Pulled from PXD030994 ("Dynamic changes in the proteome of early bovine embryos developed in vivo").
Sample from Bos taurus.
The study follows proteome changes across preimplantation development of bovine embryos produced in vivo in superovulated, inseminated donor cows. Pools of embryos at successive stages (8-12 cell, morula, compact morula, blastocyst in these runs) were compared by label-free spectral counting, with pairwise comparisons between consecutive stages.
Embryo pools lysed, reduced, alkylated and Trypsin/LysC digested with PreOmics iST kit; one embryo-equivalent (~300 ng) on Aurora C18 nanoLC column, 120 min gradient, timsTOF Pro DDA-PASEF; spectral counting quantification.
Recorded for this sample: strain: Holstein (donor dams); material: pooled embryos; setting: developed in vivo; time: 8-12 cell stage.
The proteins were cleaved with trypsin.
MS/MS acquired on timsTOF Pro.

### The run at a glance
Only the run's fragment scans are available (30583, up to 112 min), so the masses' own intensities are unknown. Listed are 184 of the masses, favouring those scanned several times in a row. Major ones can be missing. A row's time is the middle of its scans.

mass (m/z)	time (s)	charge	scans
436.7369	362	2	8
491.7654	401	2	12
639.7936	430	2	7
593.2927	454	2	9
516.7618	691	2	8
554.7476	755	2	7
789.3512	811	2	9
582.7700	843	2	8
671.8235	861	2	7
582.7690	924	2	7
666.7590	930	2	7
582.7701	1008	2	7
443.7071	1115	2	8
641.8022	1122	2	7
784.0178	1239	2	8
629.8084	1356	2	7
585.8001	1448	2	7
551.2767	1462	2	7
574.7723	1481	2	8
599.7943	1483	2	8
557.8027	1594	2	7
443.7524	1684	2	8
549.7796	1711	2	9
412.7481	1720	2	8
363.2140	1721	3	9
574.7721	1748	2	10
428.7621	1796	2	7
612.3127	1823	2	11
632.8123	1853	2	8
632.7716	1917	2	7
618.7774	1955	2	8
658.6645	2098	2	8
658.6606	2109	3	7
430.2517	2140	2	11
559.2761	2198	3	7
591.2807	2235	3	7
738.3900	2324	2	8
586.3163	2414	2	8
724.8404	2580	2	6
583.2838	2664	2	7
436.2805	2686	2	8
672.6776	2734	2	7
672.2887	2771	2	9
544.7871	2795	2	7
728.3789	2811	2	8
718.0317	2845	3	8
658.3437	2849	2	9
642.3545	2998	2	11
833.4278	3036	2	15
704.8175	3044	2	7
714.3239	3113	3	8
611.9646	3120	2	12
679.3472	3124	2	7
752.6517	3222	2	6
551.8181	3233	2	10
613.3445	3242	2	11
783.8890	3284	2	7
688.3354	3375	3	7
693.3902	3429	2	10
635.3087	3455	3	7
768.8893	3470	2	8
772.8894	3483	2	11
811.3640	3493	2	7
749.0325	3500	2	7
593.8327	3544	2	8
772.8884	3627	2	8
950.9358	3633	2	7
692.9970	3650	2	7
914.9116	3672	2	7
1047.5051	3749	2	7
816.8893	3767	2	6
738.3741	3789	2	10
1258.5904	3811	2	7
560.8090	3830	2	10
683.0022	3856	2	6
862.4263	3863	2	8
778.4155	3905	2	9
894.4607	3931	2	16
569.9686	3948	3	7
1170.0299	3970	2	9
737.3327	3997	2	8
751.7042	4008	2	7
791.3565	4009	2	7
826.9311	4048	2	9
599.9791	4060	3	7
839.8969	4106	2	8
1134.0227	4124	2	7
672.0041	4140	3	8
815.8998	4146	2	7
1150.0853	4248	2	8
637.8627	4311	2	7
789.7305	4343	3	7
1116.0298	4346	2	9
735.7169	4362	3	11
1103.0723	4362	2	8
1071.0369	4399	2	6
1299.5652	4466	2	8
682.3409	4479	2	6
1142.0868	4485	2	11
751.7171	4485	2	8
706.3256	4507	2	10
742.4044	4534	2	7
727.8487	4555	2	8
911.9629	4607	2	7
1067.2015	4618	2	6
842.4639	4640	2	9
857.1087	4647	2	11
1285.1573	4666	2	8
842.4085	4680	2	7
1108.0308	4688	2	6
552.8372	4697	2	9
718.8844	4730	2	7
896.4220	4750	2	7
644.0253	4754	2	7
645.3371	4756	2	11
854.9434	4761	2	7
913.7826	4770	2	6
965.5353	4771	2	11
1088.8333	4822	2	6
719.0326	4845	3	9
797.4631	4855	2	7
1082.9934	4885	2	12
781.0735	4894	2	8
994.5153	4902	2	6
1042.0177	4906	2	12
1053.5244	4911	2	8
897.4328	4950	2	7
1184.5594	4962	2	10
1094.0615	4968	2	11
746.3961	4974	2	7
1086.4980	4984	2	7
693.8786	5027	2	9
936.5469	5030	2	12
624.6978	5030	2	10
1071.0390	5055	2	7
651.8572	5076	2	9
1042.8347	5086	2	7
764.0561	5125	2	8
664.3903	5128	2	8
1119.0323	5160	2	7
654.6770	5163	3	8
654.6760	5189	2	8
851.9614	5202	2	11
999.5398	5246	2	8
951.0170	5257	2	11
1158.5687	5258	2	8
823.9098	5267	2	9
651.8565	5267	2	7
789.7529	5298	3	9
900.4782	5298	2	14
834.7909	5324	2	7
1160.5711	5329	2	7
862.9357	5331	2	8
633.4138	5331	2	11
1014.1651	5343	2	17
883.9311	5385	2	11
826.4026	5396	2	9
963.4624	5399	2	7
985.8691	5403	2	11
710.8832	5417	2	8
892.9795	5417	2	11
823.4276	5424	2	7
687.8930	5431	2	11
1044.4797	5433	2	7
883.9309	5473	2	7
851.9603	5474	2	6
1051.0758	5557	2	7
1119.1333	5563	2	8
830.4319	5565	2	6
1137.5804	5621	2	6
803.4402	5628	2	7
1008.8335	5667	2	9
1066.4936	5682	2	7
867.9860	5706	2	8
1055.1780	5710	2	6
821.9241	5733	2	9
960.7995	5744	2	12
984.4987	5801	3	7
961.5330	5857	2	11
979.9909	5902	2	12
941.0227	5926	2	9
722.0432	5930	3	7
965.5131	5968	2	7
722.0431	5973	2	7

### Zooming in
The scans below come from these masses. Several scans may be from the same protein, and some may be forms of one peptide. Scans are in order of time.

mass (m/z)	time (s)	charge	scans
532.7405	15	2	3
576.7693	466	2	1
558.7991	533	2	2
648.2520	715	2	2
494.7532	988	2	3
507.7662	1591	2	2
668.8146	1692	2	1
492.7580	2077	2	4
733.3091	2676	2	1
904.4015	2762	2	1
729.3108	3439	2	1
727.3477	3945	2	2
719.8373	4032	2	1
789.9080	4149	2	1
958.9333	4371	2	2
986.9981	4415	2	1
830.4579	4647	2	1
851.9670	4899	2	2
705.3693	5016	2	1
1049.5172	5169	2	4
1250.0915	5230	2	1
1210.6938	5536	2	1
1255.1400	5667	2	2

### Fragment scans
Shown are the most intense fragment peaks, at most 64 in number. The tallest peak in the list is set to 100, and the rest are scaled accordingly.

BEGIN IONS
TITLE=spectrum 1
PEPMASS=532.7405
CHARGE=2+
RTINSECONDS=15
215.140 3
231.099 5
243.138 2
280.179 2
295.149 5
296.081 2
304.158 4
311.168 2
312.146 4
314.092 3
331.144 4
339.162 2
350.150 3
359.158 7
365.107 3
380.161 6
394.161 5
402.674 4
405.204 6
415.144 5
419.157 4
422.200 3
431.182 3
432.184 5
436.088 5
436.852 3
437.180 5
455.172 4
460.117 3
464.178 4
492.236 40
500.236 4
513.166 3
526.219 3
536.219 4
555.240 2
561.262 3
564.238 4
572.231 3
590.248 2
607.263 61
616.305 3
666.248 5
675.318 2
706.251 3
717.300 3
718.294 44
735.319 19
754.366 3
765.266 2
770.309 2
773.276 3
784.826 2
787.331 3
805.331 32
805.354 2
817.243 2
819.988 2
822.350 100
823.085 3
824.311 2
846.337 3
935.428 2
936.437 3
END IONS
Annotated peaks: [(304.158, "y2"), (405.204, "y3"), (492.236, "y4"), (607.263, "y5"), (735.319, "y6"), (822.350, "y7"), (935.428, "y8"), (717.300, "y6-H2O"), (718.294, "y6-NH3"), (359.158, "y6-H2O^2"), (805.331, "y7-NH3"), (402.674, "y7-H2O^2"), (555.240, "b5-H2O"), (215.140, "a2")]
Top hit: ELSQDSTER (prob. 0.99)
Source protein: Spermine synthase (SMS, Q3SZA5)

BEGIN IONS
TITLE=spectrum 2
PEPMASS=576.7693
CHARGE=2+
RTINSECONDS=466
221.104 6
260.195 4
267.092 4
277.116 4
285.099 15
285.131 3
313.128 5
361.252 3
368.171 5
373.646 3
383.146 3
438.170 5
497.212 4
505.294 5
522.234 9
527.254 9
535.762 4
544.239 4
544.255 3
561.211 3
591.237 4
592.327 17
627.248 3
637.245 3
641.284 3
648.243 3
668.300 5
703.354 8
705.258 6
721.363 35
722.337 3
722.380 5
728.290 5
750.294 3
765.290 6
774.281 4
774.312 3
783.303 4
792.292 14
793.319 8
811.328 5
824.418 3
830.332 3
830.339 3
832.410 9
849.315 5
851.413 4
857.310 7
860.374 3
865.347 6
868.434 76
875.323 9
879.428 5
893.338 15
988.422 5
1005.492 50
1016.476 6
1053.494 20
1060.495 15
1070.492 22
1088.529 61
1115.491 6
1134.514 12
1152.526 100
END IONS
Annotated peaks: [(260.195, "y2"), (505.294, "y5"), (592.327, "y6"), (721.363, "y7"), (868.434, "y8"), (1005.492, "y9"), (285.099, "b2"), (561.211, "b4"), (648.243, "b5"), (705.258, "b6"), (792.292, "b7"), (893.338, "b8"), (703.354, "y7-H2O"), (851.413, "y8-NH3"), (267.092, "b2-H2O"), (368.171, "b3-CH4SO"), (497.212, "b4-CH4SO"), (728.290, "b7-CH4SO"), (774.281, "b7-H2O"), (875.323, "b8-H2O"), (438.170, "b8-H2O^2"), (865.347, "a8"), (1152.526, "parent"), (277.116, "internal-FE"), (285.131, "internal-HF")]
Top hit: M[Oxidation]HFESGSTLK (prob. 0.99)
Source protein: Ubiquitin carboxyl-terminal hydrolase isozyme L3 (UCHL3, Q2TBG8)

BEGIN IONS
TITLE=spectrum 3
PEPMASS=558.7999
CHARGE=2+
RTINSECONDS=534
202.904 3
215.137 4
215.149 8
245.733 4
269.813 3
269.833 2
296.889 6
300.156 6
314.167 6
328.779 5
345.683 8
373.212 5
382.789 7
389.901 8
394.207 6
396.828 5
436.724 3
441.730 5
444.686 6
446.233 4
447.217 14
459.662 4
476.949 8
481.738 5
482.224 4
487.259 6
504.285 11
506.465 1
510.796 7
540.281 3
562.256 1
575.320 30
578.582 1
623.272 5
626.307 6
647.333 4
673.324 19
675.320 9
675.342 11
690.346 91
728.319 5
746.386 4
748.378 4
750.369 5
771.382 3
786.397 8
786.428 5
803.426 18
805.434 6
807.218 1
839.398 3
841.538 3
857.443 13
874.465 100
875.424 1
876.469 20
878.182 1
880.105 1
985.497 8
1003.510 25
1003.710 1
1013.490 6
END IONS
Annotated peaks: [(504.285, "y4"), (575.320, "y5"), (690.346, "y6"), (345.683, "y6^2"), (803.426, "y7"), (874.465, "y8"), (1003.510, "y9"), (314.167, "b3"), (373.212, "y3-NH3"), (487.259, "y4-NH3"), (673.324, "y6-NH3"), (786.397, "y7-NH3"), (857.443, "y8-NH3"), (985.497, "y9-H2O"), (215.137, "a2")]
Top hit: LEALDANSRK (prob. 0.99)
Source protein: Clathrin light chain A (CLTA, P04973)

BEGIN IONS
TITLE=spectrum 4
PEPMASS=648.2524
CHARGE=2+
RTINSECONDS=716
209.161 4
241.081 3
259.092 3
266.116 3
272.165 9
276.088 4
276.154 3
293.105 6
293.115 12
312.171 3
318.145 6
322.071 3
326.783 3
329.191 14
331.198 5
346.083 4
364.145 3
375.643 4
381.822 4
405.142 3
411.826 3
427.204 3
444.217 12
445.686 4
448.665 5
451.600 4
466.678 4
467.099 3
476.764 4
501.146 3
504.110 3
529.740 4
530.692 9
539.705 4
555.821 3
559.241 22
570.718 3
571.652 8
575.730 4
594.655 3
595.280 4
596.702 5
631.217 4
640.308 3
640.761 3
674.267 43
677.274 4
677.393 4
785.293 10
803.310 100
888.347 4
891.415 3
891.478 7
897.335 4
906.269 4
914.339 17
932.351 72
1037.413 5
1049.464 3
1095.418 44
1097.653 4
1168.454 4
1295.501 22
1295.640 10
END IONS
Annotated peaks: [(272.165, "y2"), (329.191, "y3"), (444.217, "y4"), (559.241, "y5"), (674.267, "y6"), (803.310, "y7"), (932.351, "y8"), (466.678, "y8^2"), (1095.418, "y9"), (364.145, "b3"), (785.293, "y7-H2O"), (914.339, "y8-H2O"), (539.705, "y9-NH3^2"), (241.081, "internal-EE-H2O"), (259.092, "internal-EE"), (346.083, "internal-DDD")]
Top hit: EAYEEDDDGPR (prob. 0.99)
Source protein: DnaJ heat shock protein family (Hsp40) member A4 (DNAJA4, F1N6Q0)

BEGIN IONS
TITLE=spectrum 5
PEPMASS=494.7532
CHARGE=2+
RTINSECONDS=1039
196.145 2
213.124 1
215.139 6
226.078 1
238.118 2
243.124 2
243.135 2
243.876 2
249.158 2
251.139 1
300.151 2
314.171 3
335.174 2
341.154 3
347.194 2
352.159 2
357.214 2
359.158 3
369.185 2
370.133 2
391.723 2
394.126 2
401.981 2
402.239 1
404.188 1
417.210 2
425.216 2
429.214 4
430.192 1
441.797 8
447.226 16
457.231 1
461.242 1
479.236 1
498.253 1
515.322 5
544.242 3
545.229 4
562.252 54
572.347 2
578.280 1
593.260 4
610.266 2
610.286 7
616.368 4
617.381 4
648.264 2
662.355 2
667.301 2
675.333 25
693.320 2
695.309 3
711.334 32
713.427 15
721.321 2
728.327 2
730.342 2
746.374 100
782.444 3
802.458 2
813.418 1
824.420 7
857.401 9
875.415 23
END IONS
Compared with scan 3, the neutral mass is about 128.09 Da lighter. Shared peaks include scan 3's b3. Moved by the same mass: that scan's y5 to 447.226 (y4 here), y6 to 562.252 (y5 here), y7 to 675.333 (y6 here), y8 to 746.374 (y7 here), y9 to 875.415 (y8 here).
Annotated peaks: [(447.226, "y4"), (562.252, "y5"), (675.333, "y6"), (746.374, "y7"), (875.415, "y8"), (243.135, "b2"), (314.171, "b3"), (359.158, "y3-NH3"), (429.214, "y4-H2O"), (544.242, "y5-H2O"), (545.229, "y5-NH3"), (857.401, "y8-H2O"), (215.139, "a2"), (300.151, "internal-ALD")]
Top hit: LEALDANSR (prob. 0.99)
Source protein: Clathrin light chain A (CLTA, P04973)

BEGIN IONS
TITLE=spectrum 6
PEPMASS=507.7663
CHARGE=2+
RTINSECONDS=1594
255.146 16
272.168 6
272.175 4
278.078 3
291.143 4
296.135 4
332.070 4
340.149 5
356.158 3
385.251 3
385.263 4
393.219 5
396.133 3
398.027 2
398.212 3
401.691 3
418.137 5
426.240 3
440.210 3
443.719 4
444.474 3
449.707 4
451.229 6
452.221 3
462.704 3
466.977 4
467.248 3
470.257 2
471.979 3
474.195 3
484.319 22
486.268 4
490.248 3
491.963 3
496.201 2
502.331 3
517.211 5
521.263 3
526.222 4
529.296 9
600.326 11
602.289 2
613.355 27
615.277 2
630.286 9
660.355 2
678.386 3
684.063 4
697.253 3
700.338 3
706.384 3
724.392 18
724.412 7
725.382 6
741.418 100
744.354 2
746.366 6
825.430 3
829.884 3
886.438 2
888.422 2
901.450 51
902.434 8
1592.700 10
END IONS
Annotated peaks: [(272.168, "y2"), (385.251, "y3"), (484.319, "y4"), (613.355, "y5"), (741.418, "y6"), (901.450, "y7"), (451.229, "y7^2"), (630.286, "b5"), (255.146, "y2-NH3"), (724.392, "y6-NH3"), (602.289, "a5"), (418.137, "internal-C[Carbamidomethyl]QE"), (470.257, "internal-QEVL")]
Top hit: IC[Carbamidomethyl]QEVLPR (prob. 0.90)
Source protein: Glioblastoma amplified sequence (NIPSNAP2, Q3SWX4)

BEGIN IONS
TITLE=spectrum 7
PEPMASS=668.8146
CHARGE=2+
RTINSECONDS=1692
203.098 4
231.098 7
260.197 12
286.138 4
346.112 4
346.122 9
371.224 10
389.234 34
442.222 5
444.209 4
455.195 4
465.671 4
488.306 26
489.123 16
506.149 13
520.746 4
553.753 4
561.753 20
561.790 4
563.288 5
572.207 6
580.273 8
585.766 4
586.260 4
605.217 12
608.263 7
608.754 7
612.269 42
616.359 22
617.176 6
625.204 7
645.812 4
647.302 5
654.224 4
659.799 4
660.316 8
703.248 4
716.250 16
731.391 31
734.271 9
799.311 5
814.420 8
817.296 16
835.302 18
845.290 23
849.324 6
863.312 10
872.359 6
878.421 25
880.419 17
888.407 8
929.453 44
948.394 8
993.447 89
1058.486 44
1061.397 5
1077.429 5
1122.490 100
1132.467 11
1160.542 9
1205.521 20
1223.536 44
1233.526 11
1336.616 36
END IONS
Annotated peaks: [(260.197, "y2"), (389.234, "y3"), (488.306, "y4"), (616.359, "y5"), (731.391, "y6"), (878.421, "y7"), (993.447, "y8"), (1122.490, "y9"), (561.753, "y9^2"), (1223.536, "y10"), (612.269, "y10^2"), (849.324, "b7"), (948.394, "b8"), (1077.429, "b9"), (371.224, "y3-H2O"), (814.420, "y7-CH4SO"), (929.453, "y8-CH4SO"), (1058.486, "y9-CH4SO"), (1205.521, "y10-H2O"), (580.273, "y10-CH4SO^2"), (703.248, "b6-H2O"), (659.799, "parent-H2O^2"), (1336.616, "parent"), (231.098, "internal-TE"), (346.122, "internal-TED"), (506.149, "internal-DM[Oxidation]DQ")]
Top hit: ITEDM[Oxidation]DQVELK (prob. 0.99)
Source protein: DnaJ heat shock protein family (Hsp40) member A4 (DNAJA4, F1N6Q0)

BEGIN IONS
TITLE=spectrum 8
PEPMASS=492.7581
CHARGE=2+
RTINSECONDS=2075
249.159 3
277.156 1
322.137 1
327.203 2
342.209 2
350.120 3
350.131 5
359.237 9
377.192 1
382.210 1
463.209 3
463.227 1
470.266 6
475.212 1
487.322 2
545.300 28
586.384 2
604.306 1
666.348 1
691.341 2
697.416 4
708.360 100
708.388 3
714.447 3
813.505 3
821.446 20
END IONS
Annotated peaks: nothing assigned
Top hit: no confident match

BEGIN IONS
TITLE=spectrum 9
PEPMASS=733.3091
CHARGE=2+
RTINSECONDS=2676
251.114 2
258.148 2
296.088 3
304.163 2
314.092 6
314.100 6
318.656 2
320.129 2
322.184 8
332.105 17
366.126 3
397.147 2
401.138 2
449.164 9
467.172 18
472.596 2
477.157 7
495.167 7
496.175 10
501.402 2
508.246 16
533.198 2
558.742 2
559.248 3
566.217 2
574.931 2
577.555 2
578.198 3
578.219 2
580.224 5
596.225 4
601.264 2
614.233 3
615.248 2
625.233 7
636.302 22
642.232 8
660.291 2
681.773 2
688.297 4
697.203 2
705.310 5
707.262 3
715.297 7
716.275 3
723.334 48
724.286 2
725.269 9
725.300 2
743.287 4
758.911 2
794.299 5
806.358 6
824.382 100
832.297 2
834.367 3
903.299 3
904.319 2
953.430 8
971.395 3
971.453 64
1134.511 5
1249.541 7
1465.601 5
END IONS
Annotated peaks: [(322.184, "y2"), (508.246, "y4"), (636.302, "y5"), (723.334, "y6"), (824.382, "y7"), (971.453, "y8"), (1134.511, "y9"), (1249.541, "y10"), (332.105, "b3"), (495.167, "b4"), (642.232, "b5"), (743.287, "b6"), (953.430, "y8-H2O"), (559.248, "y9-NH3^2"), (314.092, "b3-H2O"), (477.157, "b4-H2O"), (725.269, "b6-H2O"), (467.172, "a4"), (1465.601, "parent"), (366.126, "internal-SDY")]
Top hit: ESDYFTSQGEFR (prob. 0.99)
Source protein: Dolichyl-diphosphooligosaccharide--protein glycosyltransferase subunit STT3B (STT3B, A5D7G6)

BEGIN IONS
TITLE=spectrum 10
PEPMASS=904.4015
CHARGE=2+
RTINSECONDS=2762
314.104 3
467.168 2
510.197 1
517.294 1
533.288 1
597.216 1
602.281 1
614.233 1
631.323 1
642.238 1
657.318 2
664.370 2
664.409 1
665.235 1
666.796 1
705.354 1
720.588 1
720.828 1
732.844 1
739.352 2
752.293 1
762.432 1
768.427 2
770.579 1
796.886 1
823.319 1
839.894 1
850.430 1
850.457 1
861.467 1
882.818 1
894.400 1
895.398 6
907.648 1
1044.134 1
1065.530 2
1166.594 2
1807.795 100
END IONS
Relative to scan 9, this peptide measures about 342.18 Da heavier. Shared peaks include scan 9's b5. Shifted by that mass: that scan's y2 to 664.370 (y5 here), y4 to 850.430 (y7 here), y6 to 1065.530 (y9 here).
Annotated peaks: [(664.370, "y5"), (850.430, "y7"), (1065.530, "y9"), (1166.594, "y10"), (657.318, "y11^2"), (839.894, "y14^2"), (642.238, "b5"), (314.104, "b3-H2O"), (895.398, "parent-H2O^2"), (1807.795, "parent")]
Top hit: ESDYFTSQGEFRVDK (prob. 0.90)
Source protein: Dolichyl-diphosphooligosaccharide--protein glycosyltransferase subunit STT3B (STT3B, A5D7G6)

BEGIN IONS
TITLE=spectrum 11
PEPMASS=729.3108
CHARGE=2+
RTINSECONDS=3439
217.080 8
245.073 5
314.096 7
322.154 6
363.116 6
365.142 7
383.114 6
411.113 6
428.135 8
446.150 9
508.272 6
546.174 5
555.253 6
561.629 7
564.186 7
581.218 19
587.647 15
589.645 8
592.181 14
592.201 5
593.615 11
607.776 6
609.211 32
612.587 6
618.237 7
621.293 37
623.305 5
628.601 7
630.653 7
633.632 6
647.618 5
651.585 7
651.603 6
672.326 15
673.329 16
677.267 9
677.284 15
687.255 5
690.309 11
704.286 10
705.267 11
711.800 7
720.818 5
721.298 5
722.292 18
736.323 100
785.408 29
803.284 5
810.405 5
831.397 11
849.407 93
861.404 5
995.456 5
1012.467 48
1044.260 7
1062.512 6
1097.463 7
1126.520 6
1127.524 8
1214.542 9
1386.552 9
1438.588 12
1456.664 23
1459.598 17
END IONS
Annotated peaks: [(322.154, "y2"), (621.293, "y5"), (736.323, "y6"), (849.407, "y7"), (1012.467, "y8"), (1126.520, "y9"), (245.073, "b2"), (446.150, "b4"), (609.211, "b5"), (722.292, "b6"), (672.326, "y6-CH4SO"), (785.408, "y7-CH4SO"), (831.397, "y7-H2O"), (995.456, "y8-NH3"), (1062.512, "y9-CH4SO"), (555.253, "y9-NH3^2"), (314.096, "b3-H2O"), (428.135, "b4-H2O"), (592.181, "b5-NH3"), (704.286, "b6-H2O"), (705.267, "b6-NH3"), (217.080, "a2"), (581.218, "a5"), (365.142, "internal-SNY"), (1127.524, "y9 iso1")]
Top hit: DESNYLDDALM[Oxidation]R (prob. 0.99)
Source protein: Annexin A4 (ANXA4, P13214)

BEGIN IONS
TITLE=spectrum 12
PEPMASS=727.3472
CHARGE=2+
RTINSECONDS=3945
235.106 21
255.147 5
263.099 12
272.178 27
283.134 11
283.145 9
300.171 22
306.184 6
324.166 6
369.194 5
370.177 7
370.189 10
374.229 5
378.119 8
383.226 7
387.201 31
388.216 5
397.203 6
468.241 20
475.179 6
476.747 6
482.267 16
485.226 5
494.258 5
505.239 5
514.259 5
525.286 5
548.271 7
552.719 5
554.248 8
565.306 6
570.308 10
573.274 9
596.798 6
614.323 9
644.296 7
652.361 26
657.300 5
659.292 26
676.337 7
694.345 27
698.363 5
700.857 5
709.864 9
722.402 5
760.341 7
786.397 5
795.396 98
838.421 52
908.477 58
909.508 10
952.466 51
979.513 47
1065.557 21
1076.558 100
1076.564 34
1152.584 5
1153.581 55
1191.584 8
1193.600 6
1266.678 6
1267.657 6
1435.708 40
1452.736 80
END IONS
Annotated peaks: [(565.306, "y4"), (694.345, "y5"), (795.396, "y6"), (908.477, "y7"), (979.513, "y8"), (1076.564, "y9"), (1191.584, "y10"), (263.099, "b2"), (475.179, "b4"), (659.292, "b6"), (760.341, "b7"), (548.271, "y4-NH3"), (676.337, "y5-H2O"), (235.106, "a2"), (383.226, "internal-PALT"), (397.203, "internal-DPAL")]
Top hit: DFDPALTEYVQR (prob. 0.99)
Source protein: Fructose-1,6-bisphosphatase 1 (FBP1, Q3SZB7)

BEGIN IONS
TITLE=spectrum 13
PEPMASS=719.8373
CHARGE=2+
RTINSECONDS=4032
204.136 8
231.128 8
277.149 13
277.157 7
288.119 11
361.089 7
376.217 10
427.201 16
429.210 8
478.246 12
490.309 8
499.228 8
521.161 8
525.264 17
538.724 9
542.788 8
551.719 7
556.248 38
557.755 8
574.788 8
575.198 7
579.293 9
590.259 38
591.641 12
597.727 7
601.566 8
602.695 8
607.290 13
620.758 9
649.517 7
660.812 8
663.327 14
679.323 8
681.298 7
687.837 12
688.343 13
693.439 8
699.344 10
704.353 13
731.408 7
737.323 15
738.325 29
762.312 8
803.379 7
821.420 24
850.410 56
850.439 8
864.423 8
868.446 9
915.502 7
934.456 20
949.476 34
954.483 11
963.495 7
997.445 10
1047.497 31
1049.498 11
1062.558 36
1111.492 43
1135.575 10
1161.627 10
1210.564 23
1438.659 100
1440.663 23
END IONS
Annotated peaks: [(427.201, "y3"), (590.259, "y4"), (737.323, "y5"), (850.410, "y6"), (997.445, "y7"), (499.228, "y7^2"), (1111.492, "y8"), (556.248, "y8^2"), (1210.564, "y9"), (1047.497, "y8-CH4SO"), (525.264, "b5-CH4SO"), (687.837, "parent-CH4SO^2"), (1438.659, "parent"), (688.343, "parent-CH4SO^2 iso1")]
Top hit: DLVNM[Oxidation]LFYHDR (prob. 0.99)
Source protein: Glycogen phosphorylase, liver form (PYGL, Q0VCM4)

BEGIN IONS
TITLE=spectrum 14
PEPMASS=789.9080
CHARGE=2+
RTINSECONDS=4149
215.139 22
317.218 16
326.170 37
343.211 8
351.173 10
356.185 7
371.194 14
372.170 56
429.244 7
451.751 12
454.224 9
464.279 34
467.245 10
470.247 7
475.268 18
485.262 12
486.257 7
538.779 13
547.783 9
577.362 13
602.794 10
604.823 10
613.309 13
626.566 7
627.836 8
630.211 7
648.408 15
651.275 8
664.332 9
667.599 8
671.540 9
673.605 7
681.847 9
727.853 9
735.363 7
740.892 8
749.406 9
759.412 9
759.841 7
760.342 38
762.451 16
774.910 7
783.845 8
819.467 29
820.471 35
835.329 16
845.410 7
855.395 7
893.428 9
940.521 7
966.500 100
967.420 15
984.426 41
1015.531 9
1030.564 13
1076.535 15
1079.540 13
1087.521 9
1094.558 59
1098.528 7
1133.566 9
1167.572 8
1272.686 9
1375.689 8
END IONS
Annotated peaks: [(317.218, "y3"), (464.279, "y4"), (577.362, "y5"), (648.408, "y6"), (762.451, "y7"), (819.467, "y8"), (966.500, "y9"), (1094.558, "y10"), (547.783, "y10^2"), (372.170, "b3"), (485.262, "b4"), (613.309, "b5"), (760.342, "b6"), (1375.689, "b12"), (1030.564, "y10-CH4SO"), (1272.686, "y12-CH4SO"), (467.245, "b4-H2O"), (984.426, "b9-H2O"), (1098.528, "b10-NH3"), (215.139, "a2")]
Top hit: ELELQM[Oxidation]GNALFIGK (prob. 0.99)
Source protein: Thyroxine-binding globulin (SERPINA7, Q9TT36)

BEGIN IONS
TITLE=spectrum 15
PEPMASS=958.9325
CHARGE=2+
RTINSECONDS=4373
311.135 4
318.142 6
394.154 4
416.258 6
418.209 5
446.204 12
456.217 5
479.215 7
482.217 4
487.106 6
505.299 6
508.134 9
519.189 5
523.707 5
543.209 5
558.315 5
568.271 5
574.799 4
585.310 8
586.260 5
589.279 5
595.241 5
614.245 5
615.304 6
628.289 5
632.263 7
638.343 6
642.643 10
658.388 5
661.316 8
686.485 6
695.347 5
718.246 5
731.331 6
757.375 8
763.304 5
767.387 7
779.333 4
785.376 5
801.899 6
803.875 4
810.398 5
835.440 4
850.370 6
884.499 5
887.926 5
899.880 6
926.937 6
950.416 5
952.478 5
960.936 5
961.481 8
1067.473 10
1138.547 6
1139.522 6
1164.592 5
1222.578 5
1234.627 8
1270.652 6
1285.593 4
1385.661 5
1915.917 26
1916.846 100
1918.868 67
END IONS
Annotated peaks: [(505.299, "y5"), (767.387, "y7"), (952.478, "y9"), (1067.473, "y10"), (1138.547, "y11"), (1285.593, "y12"), (318.142, "b3"), (446.204, "b4"), (632.263, "b6"), (779.333, "b7"), (850.370, "b8"), (543.209, "b5-H2O"), (568.271, "b6-CH4SO"), (614.245, "b6-H2O"), (418.209, "a4"), (926.937, "parent-CH4SO^2"), (950.416, "parent-NH3^2"), (1916.846, "parent")]
Top hit: M[Oxidation]GIQDAFADNADFSGLTK (prob. 0.90)
Source protein: Thyroxine-binding globulin (SERPINA7, Q9TT36)

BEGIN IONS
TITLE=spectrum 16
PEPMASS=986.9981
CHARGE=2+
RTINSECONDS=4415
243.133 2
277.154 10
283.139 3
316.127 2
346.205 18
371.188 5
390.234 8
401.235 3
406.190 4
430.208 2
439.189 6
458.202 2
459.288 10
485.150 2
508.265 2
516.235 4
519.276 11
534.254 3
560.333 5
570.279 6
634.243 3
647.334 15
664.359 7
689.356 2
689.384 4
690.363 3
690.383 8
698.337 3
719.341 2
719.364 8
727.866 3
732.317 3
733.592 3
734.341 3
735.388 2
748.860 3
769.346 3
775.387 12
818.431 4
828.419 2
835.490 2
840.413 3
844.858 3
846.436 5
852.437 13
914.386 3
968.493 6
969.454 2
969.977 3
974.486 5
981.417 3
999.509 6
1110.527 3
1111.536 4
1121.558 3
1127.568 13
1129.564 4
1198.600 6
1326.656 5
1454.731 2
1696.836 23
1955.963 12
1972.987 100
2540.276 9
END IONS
Annotated peaks: [(346.205, "y3"), (459.288, "y4"), (560.333, "y5"), (689.384, "y6"), (852.437, "y7"), (999.509, "y8"), (1127.568, "y9"), (1198.600, "y10"), (1326.656, "y11"), (1454.731, "y12"), (727.866, "y12^2"), (1696.836, "y14"), (277.154, "b2"), (390.234, "b3"), (519.276, "b4"), (647.334, "b5"), (775.387, "b6"), (846.436, "b7"), (974.486, "b8"), (1121.558, "b9"), (1110.527, "y9-NH3"), (719.341, "y12-NH3^2"), (840.413, "y14-NH3^2"), (828.419, "b7-H2O"), (818.431, "a7"), (1972.987, "parent"), (243.133, "internal-LE"), (371.188, "internal-LEQ"), (534.254, "internal-YLEQ"), (1111.536, "y9-NH3 iso1")]
Top hit: LYLEQQAQFYETIAQK (prob. 0.99)
Source protein: Sorting nexin (SNX9, F1N6W6)

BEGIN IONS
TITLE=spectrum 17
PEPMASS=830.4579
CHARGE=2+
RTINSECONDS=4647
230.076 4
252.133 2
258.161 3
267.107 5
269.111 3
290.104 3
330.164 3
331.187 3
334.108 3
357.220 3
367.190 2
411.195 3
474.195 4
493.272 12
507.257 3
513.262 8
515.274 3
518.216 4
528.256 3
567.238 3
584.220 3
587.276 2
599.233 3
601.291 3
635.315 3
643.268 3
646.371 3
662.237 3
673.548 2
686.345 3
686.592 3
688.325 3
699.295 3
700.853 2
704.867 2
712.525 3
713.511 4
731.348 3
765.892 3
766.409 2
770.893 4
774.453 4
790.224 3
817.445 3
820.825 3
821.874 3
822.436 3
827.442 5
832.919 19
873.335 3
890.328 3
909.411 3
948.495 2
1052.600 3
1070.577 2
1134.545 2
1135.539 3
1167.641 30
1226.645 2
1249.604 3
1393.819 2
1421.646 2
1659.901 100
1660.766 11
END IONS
Annotated peaks: [(1070.577, "y10"), (1167.641, "y11"), (1393.819, "y13"), (267.107, "b2"), (493.272, "b4"), (817.445, "b7"), (1052.600, "y10-H2O"), (686.345, "b6-H2O"), (1659.901, "parent")]
Top hit: HELLPNLNDLVAVGR (prob. 0.90)
Source protein: Paraoxonase (PON1, Q2KIW1)

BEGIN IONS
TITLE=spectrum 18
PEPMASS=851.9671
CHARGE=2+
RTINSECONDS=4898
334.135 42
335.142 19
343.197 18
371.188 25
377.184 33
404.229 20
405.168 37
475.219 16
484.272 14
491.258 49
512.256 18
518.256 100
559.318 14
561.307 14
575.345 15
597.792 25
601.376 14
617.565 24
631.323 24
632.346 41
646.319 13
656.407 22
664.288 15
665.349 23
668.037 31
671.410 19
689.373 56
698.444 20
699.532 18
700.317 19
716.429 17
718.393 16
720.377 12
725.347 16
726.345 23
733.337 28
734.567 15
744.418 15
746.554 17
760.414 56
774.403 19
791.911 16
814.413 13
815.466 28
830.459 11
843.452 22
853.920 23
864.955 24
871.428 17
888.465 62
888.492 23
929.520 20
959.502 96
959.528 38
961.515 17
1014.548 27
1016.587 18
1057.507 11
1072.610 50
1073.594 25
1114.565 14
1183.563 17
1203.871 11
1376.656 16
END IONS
Annotated peaks: [(575.345, "y5"), (632.346, "y6"), (689.373, "y7"), (760.414, "y8"), (888.492, "y9"), (959.528, "y10"), (1072.610, "y11"), (334.135, "b3"), (405.168, "b4"), (518.256, "b5"), (744.418, "b7"), (815.466, "b8"), (1014.548, "b10"), (871.428, "y9-NH3"), (716.429, "a7"), (843.452, "parent-NH3^2"), (371.188, "internal-ADAI")]
Top hit: FADAIILAQAGGSDLLK (prob. 0.99)
Source protein: Protein transport protein Sec31B (SEC31B, E1BLS3)

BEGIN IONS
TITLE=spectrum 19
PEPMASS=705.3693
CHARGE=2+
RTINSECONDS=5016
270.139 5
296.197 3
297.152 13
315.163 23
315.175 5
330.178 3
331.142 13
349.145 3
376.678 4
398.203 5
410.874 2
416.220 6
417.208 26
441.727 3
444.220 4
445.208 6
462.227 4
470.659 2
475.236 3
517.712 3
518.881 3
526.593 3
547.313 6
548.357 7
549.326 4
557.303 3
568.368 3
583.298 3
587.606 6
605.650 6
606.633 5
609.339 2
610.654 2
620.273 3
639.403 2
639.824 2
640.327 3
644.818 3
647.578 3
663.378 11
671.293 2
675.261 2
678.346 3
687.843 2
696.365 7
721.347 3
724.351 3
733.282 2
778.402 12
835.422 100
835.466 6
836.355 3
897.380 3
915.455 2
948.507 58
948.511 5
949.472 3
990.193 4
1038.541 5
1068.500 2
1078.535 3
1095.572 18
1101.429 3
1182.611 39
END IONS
Annotated peaks: [(548.357, "y4"), (663.378, "y5"), (778.402, "y6"), (835.422, "y7"), (948.511, "y8"), (1095.572, "y9"), (1182.611, "y10"), (315.163, "b3"), (462.227, "b4"), (1078.535, "y9-NH3"), (583.298, "y10-NH3^2"), (639.824, "y11-H2O^2"), (297.152, "b3-H2O"), (444.220, "b4-H2O"), (445.208, "b4-NH3"), (557.303, "b5-H2O"), (696.365, "parent-H2O^2"), (349.145, "internal-NSF"), (640.327, "y11-H2O^2 iso1")]
Top hit: LNSFLGDDIFLR (prob. 0.99)
Source protein: Glycogen phosphorylase, liver form (PYGL, Q0VCM4)

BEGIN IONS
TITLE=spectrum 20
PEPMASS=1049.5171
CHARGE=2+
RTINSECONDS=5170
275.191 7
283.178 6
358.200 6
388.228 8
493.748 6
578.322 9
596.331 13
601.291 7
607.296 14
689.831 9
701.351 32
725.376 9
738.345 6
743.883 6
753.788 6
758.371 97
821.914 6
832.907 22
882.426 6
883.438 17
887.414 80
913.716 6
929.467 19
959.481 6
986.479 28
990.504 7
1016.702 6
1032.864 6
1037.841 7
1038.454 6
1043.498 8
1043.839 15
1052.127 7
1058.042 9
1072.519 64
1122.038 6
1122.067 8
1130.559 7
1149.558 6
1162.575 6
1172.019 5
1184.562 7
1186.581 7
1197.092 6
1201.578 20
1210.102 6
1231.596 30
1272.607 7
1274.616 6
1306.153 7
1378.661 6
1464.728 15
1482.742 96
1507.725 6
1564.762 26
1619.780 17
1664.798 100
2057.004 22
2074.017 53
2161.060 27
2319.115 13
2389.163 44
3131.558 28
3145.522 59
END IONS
Annotated peaks: nothing assigned
Top hit: no peptide assigned

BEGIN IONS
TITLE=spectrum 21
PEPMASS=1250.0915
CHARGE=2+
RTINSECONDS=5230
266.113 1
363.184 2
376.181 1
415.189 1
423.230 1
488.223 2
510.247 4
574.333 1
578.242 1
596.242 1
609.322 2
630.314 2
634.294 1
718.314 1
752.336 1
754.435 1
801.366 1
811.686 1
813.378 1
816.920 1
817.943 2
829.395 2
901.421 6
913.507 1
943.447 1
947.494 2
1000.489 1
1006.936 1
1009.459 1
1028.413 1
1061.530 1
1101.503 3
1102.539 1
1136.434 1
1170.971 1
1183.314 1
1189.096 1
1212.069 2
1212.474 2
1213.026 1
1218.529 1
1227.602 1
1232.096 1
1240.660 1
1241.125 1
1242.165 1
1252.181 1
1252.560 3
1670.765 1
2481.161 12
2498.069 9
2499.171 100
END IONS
Annotated peaks: [(363.184, "y3"), (510.247, "y4"), (609.322, "y5"), (901.421, "y7"), (1000.489, "y8"), (1670.765, "y14"), (829.395, "b8"), (943.447, "b9"), (2499.171, "parent")]
Top hit: AQVNTSDLNEELGQVEYVFTDK (prob. 0.90)
Source protein: Phospholipid-transporting ATPase (ATP11B, A0A3Q1LM90)

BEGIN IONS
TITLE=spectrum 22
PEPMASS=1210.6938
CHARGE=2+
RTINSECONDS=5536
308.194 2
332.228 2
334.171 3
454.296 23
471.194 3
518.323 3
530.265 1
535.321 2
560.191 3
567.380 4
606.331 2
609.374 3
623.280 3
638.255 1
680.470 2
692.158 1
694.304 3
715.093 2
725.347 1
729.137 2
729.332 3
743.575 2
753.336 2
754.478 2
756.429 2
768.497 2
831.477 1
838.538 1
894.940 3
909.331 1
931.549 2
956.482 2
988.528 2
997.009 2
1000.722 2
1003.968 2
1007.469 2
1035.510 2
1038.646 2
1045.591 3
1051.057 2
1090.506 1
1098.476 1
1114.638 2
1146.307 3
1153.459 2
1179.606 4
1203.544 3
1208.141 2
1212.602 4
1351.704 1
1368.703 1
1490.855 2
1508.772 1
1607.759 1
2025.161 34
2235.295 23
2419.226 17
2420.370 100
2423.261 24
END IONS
Annotated peaks: [(454.296, "y4"), (567.380, "y5"), (680.470, "y6"), (838.538, "y8"), (1490.855, "y14"), (2025.161, "y19"), (2235.295, "y21"), (831.477, "b8"), (2420.370, "parent"), (308.194, "internal-PLP"), (535.321, "internal-PPLQV")]
Top hit: GQPLPPLQVPEQVAQASLIPPLK (prob. 0.90)
Source protein: Protein transport protein Sec31B (SEC31B, E1BLS3)

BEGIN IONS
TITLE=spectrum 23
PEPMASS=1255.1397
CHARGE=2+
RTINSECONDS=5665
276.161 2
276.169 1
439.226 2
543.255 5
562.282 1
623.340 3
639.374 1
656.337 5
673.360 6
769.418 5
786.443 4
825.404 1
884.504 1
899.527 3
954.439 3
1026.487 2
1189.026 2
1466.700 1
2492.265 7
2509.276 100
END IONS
Annotated peaks: [(276.161, "y2"), (439.226, "y3"), (623.340, "y5"), (825.404, "y7"), (954.439, "y8"), (1466.700, "y13"), (673.360, "b6"), (786.443, "b7"), (899.527, "b8"), (543.255, "b5-NH3"), (656.337, "b6-NH3"), (769.418, "b7-NH3"), (2509.276, "parent")]
Top hit: QFGNILILSGDVNLAESDLAYTR (prob. 0.90)
Source protein: Spermine synthase (SMS, Q3SZA5)

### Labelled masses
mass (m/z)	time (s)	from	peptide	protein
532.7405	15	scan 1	ELSQDSTER	SMS
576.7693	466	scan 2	M[Oxidation]HFESGSTLK	UCHL3
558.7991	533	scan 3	LEALDANSRK	CLTA
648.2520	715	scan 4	EAYEEDDDGPR	DNAJA4
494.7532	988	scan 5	LEALDANSR	CLTA
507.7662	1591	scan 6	IC[Carbamidomethyl]QEVLPR	NIPSNAP2
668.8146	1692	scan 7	ITEDM[Oxidation]DQVELK	DNAJA4
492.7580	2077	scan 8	unlabelled	-
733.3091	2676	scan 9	ESDYFTSQGEFR	STT3B
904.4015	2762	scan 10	ESDYFTSQGEFRVDK	STT3B
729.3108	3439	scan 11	DESNYLDDALM[Oxidation]R	ANXA4
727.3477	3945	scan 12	DFDPALTEYVQR	FBP1
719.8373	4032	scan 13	DLVNM[Oxidation]LFYHDR	PYGL
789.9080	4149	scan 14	ELELQM[Oxidation]GNALFIGK	SERPINA7
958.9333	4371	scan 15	M[Oxidation]GIQDAFADNADFSGLTK	SERPINA7
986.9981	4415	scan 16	LYLEQQAQFYETIAQK	SNX9
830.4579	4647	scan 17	HELLPNLNDLVAVGR	PON1
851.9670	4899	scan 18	FADAIILAQAGGSDLLK	SEC31B
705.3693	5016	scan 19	LNSFLGDDIFLR	PYGL
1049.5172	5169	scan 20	unlabelled	-
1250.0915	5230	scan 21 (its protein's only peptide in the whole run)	AQVNTSDLNEELGQVEYVFTDK	ATP11B (rests on one peptide)
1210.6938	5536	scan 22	GQPLPPLQVPEQVAQASLIPPLK	SEC31B
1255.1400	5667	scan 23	QFGNILILSGDVNLAESDLAYTR	SMS

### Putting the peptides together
- Scans 1 and 23: 2 peptides of Spermine synthase (SMS, Q3SZA5). These scans cover residues 98-106 and 156-178 of its 365 residues.
- Scans 3 and 5: 2 peptides of Clathrin light chain A (CLTA, P04973). These scans cover residues 116-125 of its 243 residues.
- Scans 4 and 7: 2 peptides of DnaJ heat shock protein family (Hsp40) member A4 (DNAJA4, F1N6Q0). These scans cover residues 537-547 and 561-571 of its 579 residues.
- Scans 9 and 10: 2 peptides of Dolichyl-diphosphooligosaccharide--protein glycosyltransferase subunit STT3B (STT3B, A5D7G6). These scans cover residues 688-702 of its 822 residues.
- Scans 13 and 19: 2 peptides of Glycogen phosphorylase, liver form (PYGL, Q0VCM4). These scans cover residues 522-533 and 761-771 of its 851 residues.
- Scans 14 and 15: 2 peptides of Thyroxine-binding globulin (SERPINA7, Q9TT36). These scans cover residues 123-136 and 321-338 of its 411 residues.
- Scans 18 and 22: 2 peptides of Protein transport protein Sec31B (SEC31B, E1BLS3). These scans cover residues 355-377 and 588-604 of its 1127 residues.